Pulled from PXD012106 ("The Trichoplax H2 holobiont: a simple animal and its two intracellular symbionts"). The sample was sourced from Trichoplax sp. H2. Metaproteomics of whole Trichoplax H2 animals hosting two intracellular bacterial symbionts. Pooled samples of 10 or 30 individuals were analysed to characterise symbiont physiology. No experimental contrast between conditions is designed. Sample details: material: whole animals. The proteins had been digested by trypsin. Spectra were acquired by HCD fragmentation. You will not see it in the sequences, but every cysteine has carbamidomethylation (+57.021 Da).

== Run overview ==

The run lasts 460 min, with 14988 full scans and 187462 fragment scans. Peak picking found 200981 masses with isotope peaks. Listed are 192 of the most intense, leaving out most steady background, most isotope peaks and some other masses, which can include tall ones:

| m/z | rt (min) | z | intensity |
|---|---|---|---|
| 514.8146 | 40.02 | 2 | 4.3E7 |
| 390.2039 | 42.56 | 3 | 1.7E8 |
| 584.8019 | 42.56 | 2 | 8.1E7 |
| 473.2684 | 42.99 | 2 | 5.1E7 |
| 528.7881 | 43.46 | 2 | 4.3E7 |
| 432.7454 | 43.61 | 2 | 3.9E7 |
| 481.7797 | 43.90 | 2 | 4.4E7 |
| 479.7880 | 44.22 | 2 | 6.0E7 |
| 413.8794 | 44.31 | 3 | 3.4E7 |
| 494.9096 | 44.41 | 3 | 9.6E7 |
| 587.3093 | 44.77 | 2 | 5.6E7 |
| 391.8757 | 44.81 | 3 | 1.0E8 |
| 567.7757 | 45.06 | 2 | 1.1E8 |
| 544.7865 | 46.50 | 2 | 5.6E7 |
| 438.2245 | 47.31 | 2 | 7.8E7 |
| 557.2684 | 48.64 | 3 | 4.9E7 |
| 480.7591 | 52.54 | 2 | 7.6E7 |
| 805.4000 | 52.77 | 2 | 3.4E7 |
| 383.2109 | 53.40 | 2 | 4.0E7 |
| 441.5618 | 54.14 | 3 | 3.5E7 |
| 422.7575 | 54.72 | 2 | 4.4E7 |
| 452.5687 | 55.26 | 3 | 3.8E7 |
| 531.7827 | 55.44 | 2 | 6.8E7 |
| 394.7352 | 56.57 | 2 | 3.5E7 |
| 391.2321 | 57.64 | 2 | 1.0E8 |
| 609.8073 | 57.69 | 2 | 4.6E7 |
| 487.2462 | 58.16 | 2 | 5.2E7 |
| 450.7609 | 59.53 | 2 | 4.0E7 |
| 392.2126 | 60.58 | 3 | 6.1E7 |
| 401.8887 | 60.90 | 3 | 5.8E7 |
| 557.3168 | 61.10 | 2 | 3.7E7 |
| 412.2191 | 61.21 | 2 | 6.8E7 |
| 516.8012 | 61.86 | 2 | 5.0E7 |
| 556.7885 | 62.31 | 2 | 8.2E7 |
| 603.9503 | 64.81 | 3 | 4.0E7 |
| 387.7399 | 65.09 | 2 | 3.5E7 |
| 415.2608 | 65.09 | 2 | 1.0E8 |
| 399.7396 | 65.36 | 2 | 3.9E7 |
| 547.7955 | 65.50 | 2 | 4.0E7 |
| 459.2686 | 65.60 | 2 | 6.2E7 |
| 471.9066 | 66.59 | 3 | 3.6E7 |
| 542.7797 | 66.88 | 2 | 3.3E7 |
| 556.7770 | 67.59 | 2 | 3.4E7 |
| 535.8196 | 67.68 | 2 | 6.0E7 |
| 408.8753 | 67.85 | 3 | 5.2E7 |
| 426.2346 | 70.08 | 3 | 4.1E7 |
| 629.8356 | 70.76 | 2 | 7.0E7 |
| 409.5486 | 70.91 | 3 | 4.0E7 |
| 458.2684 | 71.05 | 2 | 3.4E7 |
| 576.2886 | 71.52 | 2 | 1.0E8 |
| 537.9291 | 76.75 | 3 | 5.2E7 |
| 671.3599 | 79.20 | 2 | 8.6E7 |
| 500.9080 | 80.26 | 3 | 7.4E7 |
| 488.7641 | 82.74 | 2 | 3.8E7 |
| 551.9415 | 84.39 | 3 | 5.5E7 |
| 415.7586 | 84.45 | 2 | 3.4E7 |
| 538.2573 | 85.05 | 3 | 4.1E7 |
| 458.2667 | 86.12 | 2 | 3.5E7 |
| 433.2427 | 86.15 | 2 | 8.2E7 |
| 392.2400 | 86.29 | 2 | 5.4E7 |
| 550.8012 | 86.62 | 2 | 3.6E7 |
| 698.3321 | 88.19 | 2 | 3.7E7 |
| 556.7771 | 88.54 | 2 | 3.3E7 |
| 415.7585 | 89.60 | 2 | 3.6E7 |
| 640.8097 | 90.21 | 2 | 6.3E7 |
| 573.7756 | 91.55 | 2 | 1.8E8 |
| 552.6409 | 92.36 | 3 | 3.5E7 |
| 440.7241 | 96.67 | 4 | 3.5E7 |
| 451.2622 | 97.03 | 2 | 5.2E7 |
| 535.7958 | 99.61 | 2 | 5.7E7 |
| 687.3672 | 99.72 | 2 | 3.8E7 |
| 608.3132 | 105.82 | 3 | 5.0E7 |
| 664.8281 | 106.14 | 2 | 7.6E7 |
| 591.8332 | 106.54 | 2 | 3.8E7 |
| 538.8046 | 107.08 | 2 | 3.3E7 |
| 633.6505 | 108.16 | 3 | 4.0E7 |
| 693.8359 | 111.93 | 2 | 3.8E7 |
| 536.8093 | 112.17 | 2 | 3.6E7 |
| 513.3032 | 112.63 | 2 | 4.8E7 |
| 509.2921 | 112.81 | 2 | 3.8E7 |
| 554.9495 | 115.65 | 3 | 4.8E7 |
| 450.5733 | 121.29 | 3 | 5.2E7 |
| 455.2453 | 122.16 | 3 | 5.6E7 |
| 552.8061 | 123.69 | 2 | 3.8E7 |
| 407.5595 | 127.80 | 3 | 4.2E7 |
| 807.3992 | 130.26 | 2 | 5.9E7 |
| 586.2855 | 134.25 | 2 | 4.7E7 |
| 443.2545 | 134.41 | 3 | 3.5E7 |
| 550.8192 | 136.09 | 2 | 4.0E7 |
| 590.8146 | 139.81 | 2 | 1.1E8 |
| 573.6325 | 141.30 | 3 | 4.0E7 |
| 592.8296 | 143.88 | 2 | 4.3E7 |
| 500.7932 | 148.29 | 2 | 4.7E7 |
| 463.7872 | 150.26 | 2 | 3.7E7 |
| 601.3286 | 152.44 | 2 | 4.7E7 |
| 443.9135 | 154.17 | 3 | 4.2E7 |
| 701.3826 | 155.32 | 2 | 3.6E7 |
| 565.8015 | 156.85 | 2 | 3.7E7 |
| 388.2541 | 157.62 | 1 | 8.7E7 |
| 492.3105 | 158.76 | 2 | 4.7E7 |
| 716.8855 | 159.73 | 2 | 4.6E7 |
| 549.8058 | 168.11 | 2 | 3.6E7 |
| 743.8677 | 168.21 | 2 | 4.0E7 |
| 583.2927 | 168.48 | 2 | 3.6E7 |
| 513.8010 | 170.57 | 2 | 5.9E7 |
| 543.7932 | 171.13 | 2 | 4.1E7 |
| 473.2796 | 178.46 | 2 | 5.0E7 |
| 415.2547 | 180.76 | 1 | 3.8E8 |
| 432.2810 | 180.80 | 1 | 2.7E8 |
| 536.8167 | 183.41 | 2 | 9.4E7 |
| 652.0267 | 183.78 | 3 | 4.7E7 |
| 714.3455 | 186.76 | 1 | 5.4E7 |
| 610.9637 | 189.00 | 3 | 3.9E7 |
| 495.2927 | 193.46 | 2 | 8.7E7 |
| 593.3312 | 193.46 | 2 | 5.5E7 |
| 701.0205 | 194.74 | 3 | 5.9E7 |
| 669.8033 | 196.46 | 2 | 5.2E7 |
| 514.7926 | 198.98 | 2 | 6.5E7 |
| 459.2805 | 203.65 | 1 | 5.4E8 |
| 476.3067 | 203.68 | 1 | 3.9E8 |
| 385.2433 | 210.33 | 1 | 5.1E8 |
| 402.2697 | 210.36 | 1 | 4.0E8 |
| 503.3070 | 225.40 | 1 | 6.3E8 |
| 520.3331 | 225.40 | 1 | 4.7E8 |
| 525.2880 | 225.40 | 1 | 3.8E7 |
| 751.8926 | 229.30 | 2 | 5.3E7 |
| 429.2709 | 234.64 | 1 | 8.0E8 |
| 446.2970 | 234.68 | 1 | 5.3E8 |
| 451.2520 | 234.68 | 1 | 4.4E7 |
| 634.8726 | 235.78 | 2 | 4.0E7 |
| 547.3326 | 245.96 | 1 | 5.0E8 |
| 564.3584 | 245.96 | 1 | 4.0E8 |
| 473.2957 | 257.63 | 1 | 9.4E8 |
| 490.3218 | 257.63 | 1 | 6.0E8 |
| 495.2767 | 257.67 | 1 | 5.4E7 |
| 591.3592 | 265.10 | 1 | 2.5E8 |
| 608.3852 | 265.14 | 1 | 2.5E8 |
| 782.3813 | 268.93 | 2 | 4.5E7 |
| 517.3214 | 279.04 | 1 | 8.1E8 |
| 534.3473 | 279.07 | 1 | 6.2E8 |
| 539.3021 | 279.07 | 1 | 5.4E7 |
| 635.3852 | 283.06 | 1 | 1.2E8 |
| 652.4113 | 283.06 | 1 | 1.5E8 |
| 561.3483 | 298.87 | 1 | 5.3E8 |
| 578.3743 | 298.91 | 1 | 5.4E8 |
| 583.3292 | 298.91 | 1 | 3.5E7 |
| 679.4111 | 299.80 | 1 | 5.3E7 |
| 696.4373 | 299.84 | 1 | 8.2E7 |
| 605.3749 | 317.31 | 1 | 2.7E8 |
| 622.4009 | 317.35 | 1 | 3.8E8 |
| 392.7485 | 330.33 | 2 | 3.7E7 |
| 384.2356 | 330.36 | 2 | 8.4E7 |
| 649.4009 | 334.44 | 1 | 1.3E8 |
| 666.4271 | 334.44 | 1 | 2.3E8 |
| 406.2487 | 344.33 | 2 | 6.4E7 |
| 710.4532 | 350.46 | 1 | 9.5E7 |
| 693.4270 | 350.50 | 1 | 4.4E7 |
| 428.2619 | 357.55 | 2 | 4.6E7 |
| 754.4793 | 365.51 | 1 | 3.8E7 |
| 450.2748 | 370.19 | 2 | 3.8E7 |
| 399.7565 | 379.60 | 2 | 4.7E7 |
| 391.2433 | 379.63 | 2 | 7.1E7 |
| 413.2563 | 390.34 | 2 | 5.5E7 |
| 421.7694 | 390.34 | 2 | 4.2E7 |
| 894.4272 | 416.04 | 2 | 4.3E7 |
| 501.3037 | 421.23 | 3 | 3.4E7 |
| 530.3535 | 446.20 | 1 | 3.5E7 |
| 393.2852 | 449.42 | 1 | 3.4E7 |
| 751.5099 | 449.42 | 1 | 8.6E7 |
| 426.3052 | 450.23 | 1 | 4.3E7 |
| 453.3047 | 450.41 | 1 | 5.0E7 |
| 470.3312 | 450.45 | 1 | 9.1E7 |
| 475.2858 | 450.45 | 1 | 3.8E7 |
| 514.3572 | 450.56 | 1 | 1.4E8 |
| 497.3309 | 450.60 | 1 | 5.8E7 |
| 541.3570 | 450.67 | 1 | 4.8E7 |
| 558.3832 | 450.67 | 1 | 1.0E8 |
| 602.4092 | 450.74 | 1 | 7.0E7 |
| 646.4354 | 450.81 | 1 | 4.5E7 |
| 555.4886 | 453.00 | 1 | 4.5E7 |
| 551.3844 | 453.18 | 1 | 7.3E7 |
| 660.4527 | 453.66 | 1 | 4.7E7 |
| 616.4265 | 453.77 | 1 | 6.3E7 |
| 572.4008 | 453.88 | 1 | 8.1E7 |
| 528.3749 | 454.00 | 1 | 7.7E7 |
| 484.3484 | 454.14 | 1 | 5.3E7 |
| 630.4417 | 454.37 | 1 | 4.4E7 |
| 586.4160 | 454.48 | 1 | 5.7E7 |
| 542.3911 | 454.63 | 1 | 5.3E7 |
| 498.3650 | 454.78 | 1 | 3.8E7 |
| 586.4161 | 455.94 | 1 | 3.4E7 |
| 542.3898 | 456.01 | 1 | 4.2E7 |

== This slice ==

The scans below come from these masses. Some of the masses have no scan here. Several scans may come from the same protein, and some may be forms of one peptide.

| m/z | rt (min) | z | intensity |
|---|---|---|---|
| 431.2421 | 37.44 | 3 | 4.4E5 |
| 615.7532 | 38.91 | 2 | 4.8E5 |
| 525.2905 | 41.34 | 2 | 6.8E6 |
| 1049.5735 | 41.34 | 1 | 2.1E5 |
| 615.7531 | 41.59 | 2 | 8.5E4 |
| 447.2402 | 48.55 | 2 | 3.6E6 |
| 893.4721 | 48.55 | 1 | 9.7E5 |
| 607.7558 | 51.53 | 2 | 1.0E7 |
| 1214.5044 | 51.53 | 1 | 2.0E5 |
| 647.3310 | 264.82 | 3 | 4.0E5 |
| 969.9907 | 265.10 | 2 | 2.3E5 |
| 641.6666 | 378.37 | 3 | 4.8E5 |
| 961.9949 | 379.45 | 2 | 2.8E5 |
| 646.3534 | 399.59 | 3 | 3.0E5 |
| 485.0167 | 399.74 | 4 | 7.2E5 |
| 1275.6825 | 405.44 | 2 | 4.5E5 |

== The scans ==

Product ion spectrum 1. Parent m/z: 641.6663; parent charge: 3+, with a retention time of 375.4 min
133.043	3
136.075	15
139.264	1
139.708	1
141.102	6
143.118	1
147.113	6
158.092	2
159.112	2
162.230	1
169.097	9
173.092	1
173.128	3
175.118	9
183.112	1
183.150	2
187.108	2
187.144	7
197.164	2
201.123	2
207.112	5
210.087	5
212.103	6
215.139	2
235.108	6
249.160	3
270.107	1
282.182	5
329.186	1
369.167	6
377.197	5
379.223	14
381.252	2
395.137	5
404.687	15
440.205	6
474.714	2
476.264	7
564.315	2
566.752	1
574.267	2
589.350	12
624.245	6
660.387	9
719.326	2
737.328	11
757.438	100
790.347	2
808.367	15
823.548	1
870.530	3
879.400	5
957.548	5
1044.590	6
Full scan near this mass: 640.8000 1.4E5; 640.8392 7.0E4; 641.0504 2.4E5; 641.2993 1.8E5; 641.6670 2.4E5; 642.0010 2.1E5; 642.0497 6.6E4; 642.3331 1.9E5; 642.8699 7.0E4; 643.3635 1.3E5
Proposed peptide: YACASALAASSLPALVMAR
Reliability: 0.99
From: Large ribosomal subunit protein uL4 C-terminal domain-containing protein (TRIADDRAFT_63312, B3RZ62, Trichoplax adhaerens)
Assignments: y1 (175.118), y3 (377.197), y4 (476.264), y5 (589.350), y6 (660.387), y7 (757.438), y7^2 (379.223), y8 (870.530), y9 (957.548), y10 (1044.590), b2 (235.108), b3 (395.137), b6 (624.245), b7 (737.328), b8 (808.367), b9 (879.400), y1-NH3 (158.092), b7-H2O (719.326), a2 (207.112), int(PA-CO) (141.102), int(PA) (169.097), int(SL-CO) (173.128), int(SL-H2O) (183.112), int(SL) (201.123), int(LPA) (282.182), int(PALV) (381.252), imm C(cam) (133.043), imm Y (136.075)

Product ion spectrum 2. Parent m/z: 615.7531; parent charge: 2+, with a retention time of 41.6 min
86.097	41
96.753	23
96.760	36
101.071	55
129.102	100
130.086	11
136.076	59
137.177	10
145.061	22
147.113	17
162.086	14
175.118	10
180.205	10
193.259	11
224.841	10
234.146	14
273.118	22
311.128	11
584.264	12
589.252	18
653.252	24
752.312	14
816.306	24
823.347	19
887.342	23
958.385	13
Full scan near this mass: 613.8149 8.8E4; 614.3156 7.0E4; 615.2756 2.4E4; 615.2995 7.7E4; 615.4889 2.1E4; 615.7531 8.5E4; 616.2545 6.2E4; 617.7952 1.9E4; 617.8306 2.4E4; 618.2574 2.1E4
Proposed peptide: SGQAAYGNM[Oxidation]CR
Reliability: 0.99
From: Large ribosomal subunit protein uL4 C-terminal domain-containing protein (TRIADDRAFT_63312, B3RZ62, Trichoplax adhaerens)
Assignments: y1 (175.118), y5 (653.252), y6 (816.306), y7 (887.342), y8 (958.385), b2 (145.061), b3 (273.118), y5-CH4SO (589.252), y6-CH4SO (752.312), y7-CH4SO (823.347), imm Q (101.071), imm Y (136.076)

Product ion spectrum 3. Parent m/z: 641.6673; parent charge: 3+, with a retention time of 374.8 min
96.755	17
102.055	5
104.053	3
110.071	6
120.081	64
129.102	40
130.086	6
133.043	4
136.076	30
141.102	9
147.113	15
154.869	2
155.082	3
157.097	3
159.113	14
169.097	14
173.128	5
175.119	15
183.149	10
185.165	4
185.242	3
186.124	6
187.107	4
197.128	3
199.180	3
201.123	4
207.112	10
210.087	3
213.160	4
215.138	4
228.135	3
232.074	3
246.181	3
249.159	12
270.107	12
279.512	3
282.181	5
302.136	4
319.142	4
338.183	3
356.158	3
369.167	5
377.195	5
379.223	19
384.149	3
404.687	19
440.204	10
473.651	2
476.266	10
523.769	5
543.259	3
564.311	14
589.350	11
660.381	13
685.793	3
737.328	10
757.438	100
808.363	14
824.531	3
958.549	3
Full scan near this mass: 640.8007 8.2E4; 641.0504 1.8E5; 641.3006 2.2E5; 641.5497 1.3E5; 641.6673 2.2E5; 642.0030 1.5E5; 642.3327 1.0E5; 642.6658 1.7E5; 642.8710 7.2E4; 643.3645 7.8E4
Same precursor as scan 1. The peaks in common include scan 1's b8, y1, y3, y4, y5, y6, y7 and y7^2.
Proposed peptide: YACASALAASSLPALVMAR
Reliability: 0.90
From: Large ribosomal subunit protein uL4 C-terminal domain-containing protein (TRIADDRAFT_63312, B3RZ62, Trichoplax adhaerens)
Assignments: y1 (175.119), y3 (377.195), y4 (476.266), y5 (589.350), y6 (660.381), y7 (757.438), y7^2 (379.223), b7 (737.328), b8 (808.363), a2 (207.112), int(LPA) (282.181), imm M (104.053), imm C(cam) (133.043), imm Y (136.076)

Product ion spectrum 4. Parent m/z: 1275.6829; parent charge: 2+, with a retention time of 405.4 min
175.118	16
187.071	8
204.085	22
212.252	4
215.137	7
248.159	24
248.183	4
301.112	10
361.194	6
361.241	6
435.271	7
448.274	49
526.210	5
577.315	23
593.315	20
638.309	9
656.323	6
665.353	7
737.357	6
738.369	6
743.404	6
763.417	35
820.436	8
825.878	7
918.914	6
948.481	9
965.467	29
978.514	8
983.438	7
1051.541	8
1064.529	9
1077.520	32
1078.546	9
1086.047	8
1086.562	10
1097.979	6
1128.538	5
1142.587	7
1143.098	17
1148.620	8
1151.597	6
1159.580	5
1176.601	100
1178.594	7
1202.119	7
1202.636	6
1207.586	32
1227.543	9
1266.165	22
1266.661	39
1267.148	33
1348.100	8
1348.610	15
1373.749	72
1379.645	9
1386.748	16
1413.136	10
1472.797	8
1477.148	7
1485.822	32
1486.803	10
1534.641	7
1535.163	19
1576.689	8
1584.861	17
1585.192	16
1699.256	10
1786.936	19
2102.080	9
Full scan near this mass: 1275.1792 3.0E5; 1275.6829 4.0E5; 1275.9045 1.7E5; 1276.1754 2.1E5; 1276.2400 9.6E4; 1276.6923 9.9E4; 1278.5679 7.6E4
Proposed peptide: GHRIENIQEVPLVVSDSVESITK selected as M+1
Reliability: 0.99
From: Large ribosomal subunit protein uL4 C-terminal domain-containing protein (TRIADDRAFT_63312, B3RZ62, Trichoplax adhaerens)
Assignments: y2 (248.159), y3 (361.241), y4 (448.274), y5 (577.315), y7 (763.417), y9 (965.467), y10 (1064.529), y13 (1373.749), y14 (1472.797), b5 (593.315), b7 (820.436), b8 (948.481), b9 (1077.520), b10 (1176.601), b12 (1386.748), b13 (1485.822), b13^2 (743.404), b14 (1584.861), b16 (1786.936), b19 (2102.080), b19^2 (1051.541), b21^2 (1151.597), b22^2 (1202.119), b10-NH3 (1159.580), b18-NH3^2 (978.514), b20-H2O^2 (1086.047), b20-NH3^2 (1086.562), b21-H2O^2 (1142.587), b21-NH3^2 (1143.098), precursor-H2O^2 (1266.165), precursor-NH3^2 (1266.661), int(IT) (215.137)

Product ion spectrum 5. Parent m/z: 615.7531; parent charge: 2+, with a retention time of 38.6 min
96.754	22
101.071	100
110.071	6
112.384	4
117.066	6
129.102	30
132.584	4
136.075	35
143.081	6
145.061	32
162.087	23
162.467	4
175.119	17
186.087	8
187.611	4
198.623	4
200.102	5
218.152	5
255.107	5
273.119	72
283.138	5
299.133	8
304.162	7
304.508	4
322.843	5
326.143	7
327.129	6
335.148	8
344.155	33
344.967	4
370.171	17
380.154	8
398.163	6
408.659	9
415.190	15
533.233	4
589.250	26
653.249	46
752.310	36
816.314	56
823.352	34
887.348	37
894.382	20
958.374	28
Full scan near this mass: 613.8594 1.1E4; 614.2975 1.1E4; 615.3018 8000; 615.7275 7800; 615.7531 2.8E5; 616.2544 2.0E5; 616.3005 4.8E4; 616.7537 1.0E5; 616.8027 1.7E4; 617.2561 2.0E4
The same precursor as scan 2, but 3 min earlier. Recurring here: that scan's b2, b3, y1, y5, y6, y7 and y8.
Proposed peptide: SGQAAYGNM[Oxidation]CR
Reliability: 0.99
From: Large ribosomal subunit protein uL4 C-terminal domain-containing protein (TRIADDRAFT_63312, B3RZ62, Trichoplax adhaerens)
Assignments: y1 (175.119), y2 (335.148), y5 (653.249), y5^2 (327.129), y6 (816.314), y6^2 (408.659), y7 (887.348), y8 (958.374), b2 (145.061), b3 (273.119), b4 (344.155), b5 (415.190), y5-CH4SO (589.250), y6-CH4SO (752.310), y7-CH4SO (823.352), y8-CH4SO (894.382), b3-H2O (255.107), b4-H2O (326.143), b5-NH3 (398.163), a2 (117.066), int(AA) (143.081), int(GQ) (186.087), int(QA) (200.102), imm Q (101.071), imm Y (136.075)

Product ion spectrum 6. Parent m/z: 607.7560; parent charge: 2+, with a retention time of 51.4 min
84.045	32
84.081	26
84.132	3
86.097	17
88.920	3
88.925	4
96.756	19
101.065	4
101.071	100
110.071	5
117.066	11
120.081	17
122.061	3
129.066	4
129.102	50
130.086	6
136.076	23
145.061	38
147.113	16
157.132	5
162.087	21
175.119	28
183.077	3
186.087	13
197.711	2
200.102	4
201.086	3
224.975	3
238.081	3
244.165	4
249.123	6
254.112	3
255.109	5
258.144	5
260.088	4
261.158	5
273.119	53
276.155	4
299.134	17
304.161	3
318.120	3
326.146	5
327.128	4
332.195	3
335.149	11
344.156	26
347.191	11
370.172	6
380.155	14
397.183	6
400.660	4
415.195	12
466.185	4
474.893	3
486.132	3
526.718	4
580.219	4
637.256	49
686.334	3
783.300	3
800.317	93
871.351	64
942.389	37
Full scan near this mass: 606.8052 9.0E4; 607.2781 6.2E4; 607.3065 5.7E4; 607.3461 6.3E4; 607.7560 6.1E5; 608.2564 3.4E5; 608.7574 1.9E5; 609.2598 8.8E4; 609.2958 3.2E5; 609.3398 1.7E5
Compared with scan 2, this peptide measures about 15.99 Da lighter. The peaks in common include scan 2's b2, b3 and y1. Shifted by that mass: that scan's y5 to 637.256, y6 to 800.317, y7 to 871.351, y8 to 942.389.
Proposed peptide: SGQAAYGNMCR
Reliability: 0.99
From: Large ribosomal subunit protein uL4 C-terminal domain-containing protein (TRIADDRAFT_63312, B3RZ62, Trichoplax adhaerens)
Assignments: y1 (175.119), y2 (335.149), y3 (466.185), y5 (637.256), y6 (800.317), y6^2 (400.660), y7 (871.351), y8 (942.389), b2 (145.061), b3 (273.119), b4 (344.156), b5 (415.195), y2-NH3 (318.120), y6-NH3 (783.300), b3-H2O (255.109), b4-H2O (326.146), b4-NH3 (327.128), b5-H2O (397.183), a2 (117.066), int(GQ) (186.087), int(QA) (200.102), imm Q-NH3 (84.045), imm Q (101.071), imm Y (136.076)

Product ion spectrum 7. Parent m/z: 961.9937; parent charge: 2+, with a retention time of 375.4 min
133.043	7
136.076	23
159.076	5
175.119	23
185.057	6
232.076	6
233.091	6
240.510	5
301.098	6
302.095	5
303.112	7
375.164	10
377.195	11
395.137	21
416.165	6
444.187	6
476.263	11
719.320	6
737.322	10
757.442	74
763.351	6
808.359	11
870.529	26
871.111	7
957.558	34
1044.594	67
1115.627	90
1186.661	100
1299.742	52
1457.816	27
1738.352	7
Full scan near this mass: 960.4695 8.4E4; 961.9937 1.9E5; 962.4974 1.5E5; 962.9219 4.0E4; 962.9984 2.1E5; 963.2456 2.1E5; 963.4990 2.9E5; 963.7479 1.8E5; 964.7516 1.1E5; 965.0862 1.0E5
Same neutral mass as scan 1, in a different charge state and at about the same time. Shared peaks include scan 1's b8, y1, y3, y4, y7, y8, y9 and y10.
Proposed peptide: YACASALAASSLPALVMAR
Reliability: 0.99
From: Large ribosomal subunit protein uL4 C-terminal domain-containing protein (TRIADDRAFT_63312, B3RZ62, Trichoplax adhaerens)
Assignments: y1 (175.119), y3 (377.195), y4 (476.263), y7 (757.442), y8 (870.529), y9 (957.558), y10 (1044.594), y11 (1115.627), y12 (1186.661), y13 (1299.742), y15 (1457.816), b3 (395.137), b7 (737.322), b8 (808.359), b7-H2O (719.320), int(AS) (159.076), int(AC) (232.076), int(ACA) (303.112), imm C(cam) (133.043), imm Y (136.076)

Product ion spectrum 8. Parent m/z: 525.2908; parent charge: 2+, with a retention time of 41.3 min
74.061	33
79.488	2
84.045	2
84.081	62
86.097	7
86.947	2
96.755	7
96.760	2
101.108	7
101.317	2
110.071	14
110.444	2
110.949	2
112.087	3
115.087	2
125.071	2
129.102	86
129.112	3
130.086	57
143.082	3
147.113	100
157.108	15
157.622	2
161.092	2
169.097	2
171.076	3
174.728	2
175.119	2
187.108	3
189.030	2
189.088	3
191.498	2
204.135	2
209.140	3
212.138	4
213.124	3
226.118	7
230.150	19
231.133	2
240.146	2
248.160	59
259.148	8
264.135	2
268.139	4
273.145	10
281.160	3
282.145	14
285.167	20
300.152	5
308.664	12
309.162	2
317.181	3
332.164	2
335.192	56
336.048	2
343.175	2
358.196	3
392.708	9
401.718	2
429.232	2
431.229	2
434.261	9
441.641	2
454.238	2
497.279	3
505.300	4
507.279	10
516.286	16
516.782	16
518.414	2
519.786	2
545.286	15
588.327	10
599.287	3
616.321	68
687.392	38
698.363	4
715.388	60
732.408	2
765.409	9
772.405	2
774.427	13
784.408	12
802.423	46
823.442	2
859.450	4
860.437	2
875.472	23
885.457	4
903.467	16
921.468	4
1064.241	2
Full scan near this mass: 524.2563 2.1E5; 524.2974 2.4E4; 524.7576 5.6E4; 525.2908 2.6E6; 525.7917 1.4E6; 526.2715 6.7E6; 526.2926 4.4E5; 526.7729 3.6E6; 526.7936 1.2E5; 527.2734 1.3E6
Proposed peptide: RQPYAVSTK
Reliability: 0.99
From: Large ribosomal subunit protein uL4 C-terminal domain-containing protein (TRIADDRAFT_63312, B3RZ62, Trichoplax adhaerens)
Assignments: y1 (147.113), y2 (248.160), y3 (335.192), y4 (434.261), y5 (505.300), y7 (765.409), b2 (285.167), b4 (545.286), b4^2 (273.145), b5 (616.321), b5^2 (308.664), b6 (715.388), b6^2 (358.196), b7 (802.423), b7^2 (401.718), b8 (903.467), y1-H2O (129.102), y1-NH3 (130.086), y2-H2O (230.150), y2-NH3 (231.133), y3-H2O (317.181), b2-NH3 (268.139), b5-NH3 (599.287), b5-NH3^2 (300.152), b6-NH3 (698.363), b7-H2O (784.408), b7-H2O^2 (392.708), b8-H2O (885.457), a1 (129.112), a5 (588.327), a6 (687.392), a7 (774.427), a8 (875.472), precursor-H2O^2 (516.286), precursor-NH3^2 (516.782), int(ST-CO) (161.092), int(VS-H2O) (169.097), int(ST-H2O) (171.076), int(VS) (187.108), int(ST) (189.088), int(QP) (226.118), int(PYAV) (431.229), imm T (74.061), imm Q-NH3 (84.045), imm K-NH3 (84.081), imm K (101.108), imm R-NH3 (112.087)

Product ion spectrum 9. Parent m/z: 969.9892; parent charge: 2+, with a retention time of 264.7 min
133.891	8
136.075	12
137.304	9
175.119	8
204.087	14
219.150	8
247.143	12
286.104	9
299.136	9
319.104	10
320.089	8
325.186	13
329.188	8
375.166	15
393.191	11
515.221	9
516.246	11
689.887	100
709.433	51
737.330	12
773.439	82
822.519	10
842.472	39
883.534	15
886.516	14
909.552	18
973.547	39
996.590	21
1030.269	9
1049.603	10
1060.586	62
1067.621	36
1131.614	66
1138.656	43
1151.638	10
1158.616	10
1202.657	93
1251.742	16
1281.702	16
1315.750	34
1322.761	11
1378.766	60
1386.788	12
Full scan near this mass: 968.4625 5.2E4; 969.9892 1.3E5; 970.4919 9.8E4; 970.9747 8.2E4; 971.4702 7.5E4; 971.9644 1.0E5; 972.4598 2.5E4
Compared with scan 3, this peptide measures about 15.98 Da heavier. Recurring here: that scan's b7 and y1. Moved by the same mass: that scan's y7 to 773.439.
Proposed peptide: YACASALAASSLPALVM[Oxidation]AR
Reliability: 0.99
From: Large ribosomal subunit protein uL4 C-terminal domain-containing protein (TRIADDRAFT_63312, B3RZ62, Trichoplax adhaerens)
Assignments: y1 (175.119), y3 (393.191), y7 (773.439), y8 (886.516), y9 (973.547), y10 (1060.586), y11 (1131.614), y12 (1202.657), y13 (1315.750), y14 (1386.788), b7 (737.330), y7-CH4SO (709.433), y8-CH4SO (822.519), y9-CH4SO (909.552), y10-CH4SO (996.590), y11-CH4SO (1067.621), y12-CH4SO (1138.656), y13-CH4SO (1251.742), imm Y (136.075)

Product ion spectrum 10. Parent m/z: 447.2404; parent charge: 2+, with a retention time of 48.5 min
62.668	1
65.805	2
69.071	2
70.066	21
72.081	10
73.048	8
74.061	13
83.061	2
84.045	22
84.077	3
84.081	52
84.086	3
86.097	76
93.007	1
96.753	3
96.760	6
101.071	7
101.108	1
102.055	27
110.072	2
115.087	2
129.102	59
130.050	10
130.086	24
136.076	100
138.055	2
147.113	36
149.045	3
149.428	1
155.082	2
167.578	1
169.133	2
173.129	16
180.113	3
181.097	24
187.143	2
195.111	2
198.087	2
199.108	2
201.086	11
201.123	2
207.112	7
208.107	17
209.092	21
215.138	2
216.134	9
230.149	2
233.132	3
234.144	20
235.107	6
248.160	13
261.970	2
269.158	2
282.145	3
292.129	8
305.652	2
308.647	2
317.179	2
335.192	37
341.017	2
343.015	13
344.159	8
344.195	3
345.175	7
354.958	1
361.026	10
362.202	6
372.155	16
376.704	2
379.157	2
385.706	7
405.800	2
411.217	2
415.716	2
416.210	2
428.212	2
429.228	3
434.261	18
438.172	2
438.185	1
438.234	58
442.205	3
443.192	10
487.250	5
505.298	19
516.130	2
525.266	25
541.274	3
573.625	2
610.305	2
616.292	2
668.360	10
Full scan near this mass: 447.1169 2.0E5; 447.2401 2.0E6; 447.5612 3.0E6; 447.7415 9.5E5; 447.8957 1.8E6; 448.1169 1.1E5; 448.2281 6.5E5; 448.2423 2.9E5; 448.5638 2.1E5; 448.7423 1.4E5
Compared with scan 8, this peptide measures about 156.10 Da lighter. The peaks in common include that scan's y1, y2, y3, y4 and y5.
Proposed peptide: QPYAVSTK
Reliability: 0.98
From: Large ribosomal subunit protein uL4 C-terminal domain-containing protein (TRIADDRAFT_63312, B3RZ62, Trichoplax adhaerens)
Assignments: y1 (147.113), y2 (248.160), y3 (335.192), y4 (434.261), y5 (505.298), y6 (668.360), y1-H2O (129.102), y1-NH3 (130.086), y2-H2O (230.149), y3-H2O (317.179), b2-H2O (208.107), b2-NH3 (209.092), b3-NH3 (372.155), b4-H2O (442.205), b4-NH3 (443.192), b5-H2O (541.274), a1 (101.071), precursor-H2O^2 (438.234), int(YA-CO) (207.112), int(YA) (235.107), imm P (70.066), imm V (72.081), imm T (74.061), imm Q-NH3 (84.045), imm K-NH3 (84.081), imm K (101.108), imm Y (136.076)
Likely co-fragmented peptide: SKAEAESLYQSK/3 at m/z 447.56, with b2 (216.134), y2 (234.144), y3 (362.202), b4 (416.210), b5 (487.250), y4 (525.266), b6 (616.292)

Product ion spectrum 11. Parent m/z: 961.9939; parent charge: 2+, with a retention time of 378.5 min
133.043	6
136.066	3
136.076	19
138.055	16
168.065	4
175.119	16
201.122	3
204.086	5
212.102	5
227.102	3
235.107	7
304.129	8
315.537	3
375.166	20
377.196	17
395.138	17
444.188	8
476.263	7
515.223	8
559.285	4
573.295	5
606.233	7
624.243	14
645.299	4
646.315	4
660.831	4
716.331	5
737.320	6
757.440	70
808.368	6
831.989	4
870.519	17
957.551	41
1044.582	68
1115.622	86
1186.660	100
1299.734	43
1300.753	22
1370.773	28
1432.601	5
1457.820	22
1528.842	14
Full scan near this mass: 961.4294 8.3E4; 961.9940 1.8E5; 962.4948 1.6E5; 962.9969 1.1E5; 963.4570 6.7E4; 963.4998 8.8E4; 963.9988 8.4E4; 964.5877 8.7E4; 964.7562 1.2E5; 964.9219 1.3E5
Same precursor as scan 7, but 3 min later. Recurring here: that scan's y7, y8, y9, y10, y11, y12, y13 and y15.
Proposed peptide: YACASALAASSLPALVMAR
Reliability: 0.99
From: Large ribosomal subunit protein uL4 C-terminal domain-containing protein (TRIADDRAFT_63312, B3RZ62, Trichoplax adhaerens)
Assignments: y1 (175.119), y3 (377.196), y4 (476.263), y7 (757.440), y8 (870.519), y9 (957.551), y10 (1044.582), y11 (1115.622), y12 (1186.660), y13 (1299.734), y14 (1370.773), y15 (1457.820), y16 (1528.842), b2 (235.107), b3 (395.138), b6 (624.243), b7 (737.320), b8 (808.368), b6-H2O (606.233), int(SL) (201.122), imm C(cam) (133.043), imm Y (136.076)

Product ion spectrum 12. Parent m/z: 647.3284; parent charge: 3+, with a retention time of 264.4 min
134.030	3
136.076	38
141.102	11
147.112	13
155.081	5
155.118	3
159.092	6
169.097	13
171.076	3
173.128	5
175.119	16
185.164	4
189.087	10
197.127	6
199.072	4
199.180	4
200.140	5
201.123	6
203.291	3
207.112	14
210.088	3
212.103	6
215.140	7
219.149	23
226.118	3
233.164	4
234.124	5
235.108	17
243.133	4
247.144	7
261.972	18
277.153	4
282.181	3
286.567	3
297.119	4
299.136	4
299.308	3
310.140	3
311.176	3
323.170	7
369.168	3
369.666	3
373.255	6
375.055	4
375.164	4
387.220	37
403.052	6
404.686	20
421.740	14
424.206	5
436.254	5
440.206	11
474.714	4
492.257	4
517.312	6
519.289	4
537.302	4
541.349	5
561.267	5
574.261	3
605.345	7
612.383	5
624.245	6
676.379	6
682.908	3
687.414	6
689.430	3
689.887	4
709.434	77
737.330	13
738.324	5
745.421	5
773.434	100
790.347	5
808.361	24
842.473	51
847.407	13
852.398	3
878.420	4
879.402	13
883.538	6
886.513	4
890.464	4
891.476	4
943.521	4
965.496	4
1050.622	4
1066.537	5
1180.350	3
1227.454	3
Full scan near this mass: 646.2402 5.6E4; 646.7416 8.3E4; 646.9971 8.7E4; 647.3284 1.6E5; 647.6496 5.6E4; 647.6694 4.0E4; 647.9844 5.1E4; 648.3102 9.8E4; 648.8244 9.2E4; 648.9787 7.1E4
Proposed peptide: YACASALAASSLPALVM[Oxidation]AR selected as M+1
Reliability: 0.99
From: Large ribosomal subunit protein uL4 C-terminal domain-containing protein (TRIADDRAFT_63312, B3RZ62, Trichoplax adhaerens)
Assignments: y1 (175.119), y4 (492.257), y5 (605.345), y6 (676.379), y7 (773.434), y7^2 (387.220), y8 (886.513), b2 (235.108), b6 (624.245), b7 (737.330), b8 (808.361), b9 (879.402), y5-CH4SO (541.349), y6-CH4SO (612.383), y7-CH4SO (709.434), b8-H2O (790.347), a2 (207.112), int(LPA) (282.181), imm Y (136.076)

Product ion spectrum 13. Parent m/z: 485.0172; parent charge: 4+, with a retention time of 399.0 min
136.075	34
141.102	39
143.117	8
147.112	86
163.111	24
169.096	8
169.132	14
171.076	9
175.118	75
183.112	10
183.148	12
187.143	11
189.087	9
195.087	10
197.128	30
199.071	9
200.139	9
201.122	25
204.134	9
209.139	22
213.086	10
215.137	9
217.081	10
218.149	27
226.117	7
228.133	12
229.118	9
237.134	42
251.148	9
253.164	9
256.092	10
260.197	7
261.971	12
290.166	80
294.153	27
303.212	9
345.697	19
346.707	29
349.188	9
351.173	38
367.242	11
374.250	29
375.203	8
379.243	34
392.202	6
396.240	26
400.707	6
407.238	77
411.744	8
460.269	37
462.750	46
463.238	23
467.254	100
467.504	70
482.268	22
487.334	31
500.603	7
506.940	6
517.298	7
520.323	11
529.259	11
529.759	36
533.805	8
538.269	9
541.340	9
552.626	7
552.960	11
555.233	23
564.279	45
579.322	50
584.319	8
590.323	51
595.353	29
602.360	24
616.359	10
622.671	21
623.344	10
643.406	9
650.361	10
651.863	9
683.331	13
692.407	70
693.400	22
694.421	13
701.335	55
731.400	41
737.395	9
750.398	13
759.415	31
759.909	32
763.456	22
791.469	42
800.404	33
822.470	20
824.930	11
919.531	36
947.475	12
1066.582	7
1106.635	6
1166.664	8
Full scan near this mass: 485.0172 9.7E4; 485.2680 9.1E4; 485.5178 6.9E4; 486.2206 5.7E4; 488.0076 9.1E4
Proposed peptide: APIRPDLVQFVHTNMAK
Reliability: 0.99
From: Large ribosomal subunit protein uL4 C-terminal domain-containing protein (TRIADDRAFT_63312, B3RZ62, Trichoplax adhaerens)
Assignments: y1 (147.112), y2 (218.149), y3 (349.188), y4 (463.238), y5 (564.279), y6 (701.335), y6^2 (351.173), y7 (800.404), y7^2 (400.707), y8 (947.475), y9^2 (538.269), y10^3 (392.202), y14^3 (552.626), y15^3 (590.323), y16^3 (622.671), y16^4 (467.254), b2 (169.096), b6 (650.361), y2-H2O (200.139), y2-NH3 (201.122), y6-H2O (683.331), y9-H2O^2 (529.259), y9-NH3^2 (529.759), a2 (141.102), int(PIR) (367.242), int(VQF) (375.203), int(IRPD) (482.268), int(PIRPD) (579.322), int(PIRPDL) (692.407), y16^4 iso1 (467.504), y14^3 iso1 (552.960)

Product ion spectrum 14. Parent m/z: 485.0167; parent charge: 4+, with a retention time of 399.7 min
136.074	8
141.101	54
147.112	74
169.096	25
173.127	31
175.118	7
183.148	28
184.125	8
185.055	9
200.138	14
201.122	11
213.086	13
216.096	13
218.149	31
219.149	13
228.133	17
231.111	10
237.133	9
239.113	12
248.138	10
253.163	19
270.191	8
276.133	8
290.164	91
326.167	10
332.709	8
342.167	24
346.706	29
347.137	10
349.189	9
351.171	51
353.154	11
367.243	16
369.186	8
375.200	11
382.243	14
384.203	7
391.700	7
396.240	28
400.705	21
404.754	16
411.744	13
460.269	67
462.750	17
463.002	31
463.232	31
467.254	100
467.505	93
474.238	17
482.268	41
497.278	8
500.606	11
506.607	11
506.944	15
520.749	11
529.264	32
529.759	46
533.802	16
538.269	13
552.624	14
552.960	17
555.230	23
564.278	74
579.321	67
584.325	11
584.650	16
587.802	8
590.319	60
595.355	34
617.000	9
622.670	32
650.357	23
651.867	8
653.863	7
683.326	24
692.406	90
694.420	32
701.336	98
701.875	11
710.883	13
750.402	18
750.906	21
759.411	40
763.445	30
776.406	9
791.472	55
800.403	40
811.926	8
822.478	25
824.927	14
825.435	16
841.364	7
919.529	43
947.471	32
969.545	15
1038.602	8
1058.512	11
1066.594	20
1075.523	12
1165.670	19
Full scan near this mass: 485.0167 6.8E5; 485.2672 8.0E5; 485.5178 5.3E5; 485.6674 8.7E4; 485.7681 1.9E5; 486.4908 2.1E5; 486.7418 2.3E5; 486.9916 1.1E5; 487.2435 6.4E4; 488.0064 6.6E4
Same precursor as scan 13. Shared peaks include that scan's y7, y7^2, y8, y9^2, y14^3, y15^3, y16^3 and y16^4.
Proposed peptide: APIRPDLVQFVHTNMAK
Reliability: 0.99
From: Large ribosomal subunit protein uL4 C-terminal domain-containing protein (TRIADDRAFT_63312, B3RZ62, Trichoplax adhaerens)
Assignments: y1 (147.112), y2 (218.149), y3 (349.189), y4 (463.232), y5 (564.278), y6 (701.336), y6^2 (351.171), y7 (800.403), y7^2 (400.705), y8 (947.471), y8^2 (474.238), y9 (1075.523), y9^2 (538.269), y10^2 (587.802), y14^3 (552.624), y15^3 (590.319), y16^3 (622.670), y16^4 (467.254), b2 (169.096), b6 (650.357), b7 (763.445), y2-H2O (200.138), y2-NH3 (201.122), y6-H2O (683.326), y6-H2O^2 (342.167), y7-H2O^2 (391.700), y9-NH3 (1058.512), y9-H2O^2 (529.264), y9-NH3^2 (529.759), a2 (141.101), int(PDL) (326.167), int(TNM) (347.137), int(HTN) (353.154), int(PIR) (367.243), int(RPD) (369.186), int(VQF) (375.200), int(FVH) (384.203), int(IRPD) (482.268), int(PIRPD) (579.321), int(PIRPDL) (692.406), y16^4 iso1 (467.505), y14^3 iso1 (552.960)

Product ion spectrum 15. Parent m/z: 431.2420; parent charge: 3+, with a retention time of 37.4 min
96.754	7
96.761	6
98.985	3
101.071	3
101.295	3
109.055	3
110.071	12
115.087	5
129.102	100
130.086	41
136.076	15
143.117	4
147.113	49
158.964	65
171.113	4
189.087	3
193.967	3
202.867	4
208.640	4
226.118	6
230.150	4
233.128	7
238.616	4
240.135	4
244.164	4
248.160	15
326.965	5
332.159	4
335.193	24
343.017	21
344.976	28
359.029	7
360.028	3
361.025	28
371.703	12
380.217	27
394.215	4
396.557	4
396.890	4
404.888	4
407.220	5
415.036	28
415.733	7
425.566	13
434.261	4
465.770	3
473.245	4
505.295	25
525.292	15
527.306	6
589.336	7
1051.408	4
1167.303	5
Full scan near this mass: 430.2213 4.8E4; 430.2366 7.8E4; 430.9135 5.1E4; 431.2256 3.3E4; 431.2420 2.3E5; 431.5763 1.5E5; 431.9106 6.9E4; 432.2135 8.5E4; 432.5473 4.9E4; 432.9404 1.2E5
Compared with scan 8, the neutral mass is about 242.14 Da heavier. The peaks in common include that scan's y1, y2, y3, y4 and y5. Moved by the same mass, divided by the ion's charge: that scan's b2 to 527.306 (b4 here), b4^2 to 394.215 (b6^2 here).
Proposed peptide: NKRQPYAVSTK
Reliability: 0.99
From: Large ribosomal subunit protein uL4 C-terminal domain-containing protein (TRIADDRAFT_63312, B3RZ62, Trichoplax adhaerens)
Assignments: y1 (147.113), y2 (248.160), y3 (335.193), y4 (434.261), y5 (505.295), y9^2 (525.292), y10^2 (589.336), b4 (527.306), b6^2 (394.215), y1-H2O (129.102), y1-NH3 (130.086), y2-H2O (230.150), b2-NH3 (226.118), precursor-NH3^3 (425.566), int(PYA) (332.159), imm Q (101.071), imm Y (136.076)

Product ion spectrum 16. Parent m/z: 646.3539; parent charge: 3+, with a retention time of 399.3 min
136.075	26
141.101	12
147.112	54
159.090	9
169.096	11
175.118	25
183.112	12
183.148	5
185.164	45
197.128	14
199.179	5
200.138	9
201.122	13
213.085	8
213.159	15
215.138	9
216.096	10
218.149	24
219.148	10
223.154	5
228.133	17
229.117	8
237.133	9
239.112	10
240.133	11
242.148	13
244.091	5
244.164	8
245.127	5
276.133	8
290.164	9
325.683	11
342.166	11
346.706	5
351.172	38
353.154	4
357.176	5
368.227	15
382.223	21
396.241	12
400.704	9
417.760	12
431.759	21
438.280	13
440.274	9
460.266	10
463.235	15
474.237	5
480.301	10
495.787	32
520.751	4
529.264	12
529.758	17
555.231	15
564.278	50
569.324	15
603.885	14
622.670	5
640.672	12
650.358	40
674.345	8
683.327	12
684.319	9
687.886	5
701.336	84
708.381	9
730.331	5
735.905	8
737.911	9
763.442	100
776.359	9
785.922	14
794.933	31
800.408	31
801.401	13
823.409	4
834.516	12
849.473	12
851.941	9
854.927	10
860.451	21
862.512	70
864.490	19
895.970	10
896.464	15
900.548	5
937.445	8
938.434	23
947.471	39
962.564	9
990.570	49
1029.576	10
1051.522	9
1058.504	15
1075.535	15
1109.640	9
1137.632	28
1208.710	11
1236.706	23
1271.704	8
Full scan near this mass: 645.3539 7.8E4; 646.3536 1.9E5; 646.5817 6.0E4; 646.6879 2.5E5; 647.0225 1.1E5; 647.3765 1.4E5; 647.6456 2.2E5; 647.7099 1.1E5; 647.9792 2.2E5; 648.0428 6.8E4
The same neutral mass as scan 13, in a different charge state and at about the same time. Shared peaks include that scan's y4, y5, y6, y6^2, y7, y7^2, y8 and y16^3.
Proposed peptide: APIRPDLVQFVHTNMAK
Reliability: 0.99
From: Large ribosomal subunit protein uL4 C-terminal domain-containing protein (TRIADDRAFT_63312, B3RZ62, Trichoplax adhaerens)
Assignments: y1 (147.112), y2 (218.149), y4 (463.235), y5 (564.278), y6 (701.336), y6^2 (351.172), y7 (800.408), y7^2 (400.704), y8 (947.471), y8^2 (474.237), y9 (1075.535), y16^3 (622.670), b2 (169.096), b4 (438.280), b6 (650.358), b6^2 (325.683), b7 (763.442), b7^2 (382.223), b8 (862.512), b8^2 (431.759), b9 (990.570), b9^2 (495.787), b10 (1137.632), b10^2 (569.324), b11 (1236.706), b13^2 (737.911), b14^2 (794.933), b15^2 (860.451), b16^2 (895.970), y2-H2O (200.138), y2-NH3 (201.122), y6-H2O (683.327), y6-NH3 (684.319), y6-H2O^2 (342.166), y9-NH3 (1058.504), y9-H2O^2 (529.264), y9-NH3^2 (529.758), b14-H2O^2 (785.922), b15-NH3^2 (851.941), a2 (141.101), a8 (834.516), a10 (1109.640), a11 (1208.710), precursor-NH3^3 (640.672), int(LV-CO) (185.164), int(PD) (213.085), int(LV) (213.159), int(TN) (216.096), int(VQ) (228.133), int(DL) (229.117), int(VH) (237.133), int(HT) (239.112), int(QF) (276.133), int(HTN) (353.154), b16^2 iso1 (896.464)

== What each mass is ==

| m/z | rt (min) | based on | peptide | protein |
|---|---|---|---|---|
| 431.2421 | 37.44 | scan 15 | NKRQPYAVSTK | Large ribosomal subunit protein uL4 C-terminal domain-containing protein (B3RZ62) |
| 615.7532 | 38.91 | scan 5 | SGQAAYGNM[Oxidation]CR | Large ribosomal subunit protein uL4 C-terminal domain-containing protein (B3RZ62) |
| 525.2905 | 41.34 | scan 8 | RQPYAVSTK | Large ribosomal subunit protein uL4 C-terminal domain-containing protein (B3RZ62) |
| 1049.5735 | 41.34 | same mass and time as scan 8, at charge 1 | RQPYAVSTK | Large ribosomal subunit protein uL4 C-terminal domain-containing protein (B3RZ62) |
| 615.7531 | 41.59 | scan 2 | SGQAAYGNM[Oxidation]CR | Large ribosomal subunit protein uL4 C-terminal domain-containing protein (B3RZ62) |
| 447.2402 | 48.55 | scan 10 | QPYAVSTK | Large ribosomal subunit protein uL4 C-terminal domain-containing protein (B3RZ62) |
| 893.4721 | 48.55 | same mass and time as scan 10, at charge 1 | QPYAVSTK | Large ribosomal subunit protein uL4 C-terminal domain-containing protein (B3RZ62) |
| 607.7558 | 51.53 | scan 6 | SGQAAYGNMCR | Large ribosomal subunit protein uL4 C-terminal domain-containing protein (B3RZ62) |
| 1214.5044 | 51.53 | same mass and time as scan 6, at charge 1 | SGQAAYGNMCR | Large ribosomal subunit protein uL4 C-terminal domain-containing protein (B3RZ62) |
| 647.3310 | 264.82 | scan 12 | YACASALAASSLPALVM[Oxidation]AR selected as M+1 | Large ribosomal subunit protein uL4 C-terminal domain-containing protein (B3RZ62) |
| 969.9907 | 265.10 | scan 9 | YACASALAASSLPALVM[Oxidation]AR | Large ribosomal subunit protein uL4 C-terminal domain-containing protein (B3RZ62) |
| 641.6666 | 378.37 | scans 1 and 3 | YACASALAASSLPALVMAR | Large ribosomal subunit protein uL4 C-terminal domain-containing protein (B3RZ62) |
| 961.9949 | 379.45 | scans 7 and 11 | YACASALAASSLPALVMAR | Large ribosomal subunit protein uL4 C-terminal domain-containing protein (B3RZ62) |
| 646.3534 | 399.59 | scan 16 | APIRPDLVQFVHTNMAK | Large ribosomal subunit protein uL4 C-terminal domain-containing protein (B3RZ62) |
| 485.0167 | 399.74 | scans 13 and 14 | APIRPDLVQFVHTNMAK | Large ribosomal subunit protein uL4 C-terminal domain-containing protein (B3RZ62) |
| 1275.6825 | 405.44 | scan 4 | GHRIENIQEVPLVVSDSVESITK selected as M+1 | Large ribosomal subunit protein uL4 C-terminal domain-containing protein (B3RZ62) |

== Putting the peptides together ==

- Scans 1, 2, 3, 4, 5, 6, 7, 8, 9, 10, 11, 12, 13, 14, 15 and 16: 7 peptides of Large ribosomal subunit protein uL4 C-terminal domain-containing protein (TRIADDRAFT_63312, B3RZ62, Trichoplax adhaerens). These scans cover residues 7-34, 64-74 and 99-140 of its 349 residues.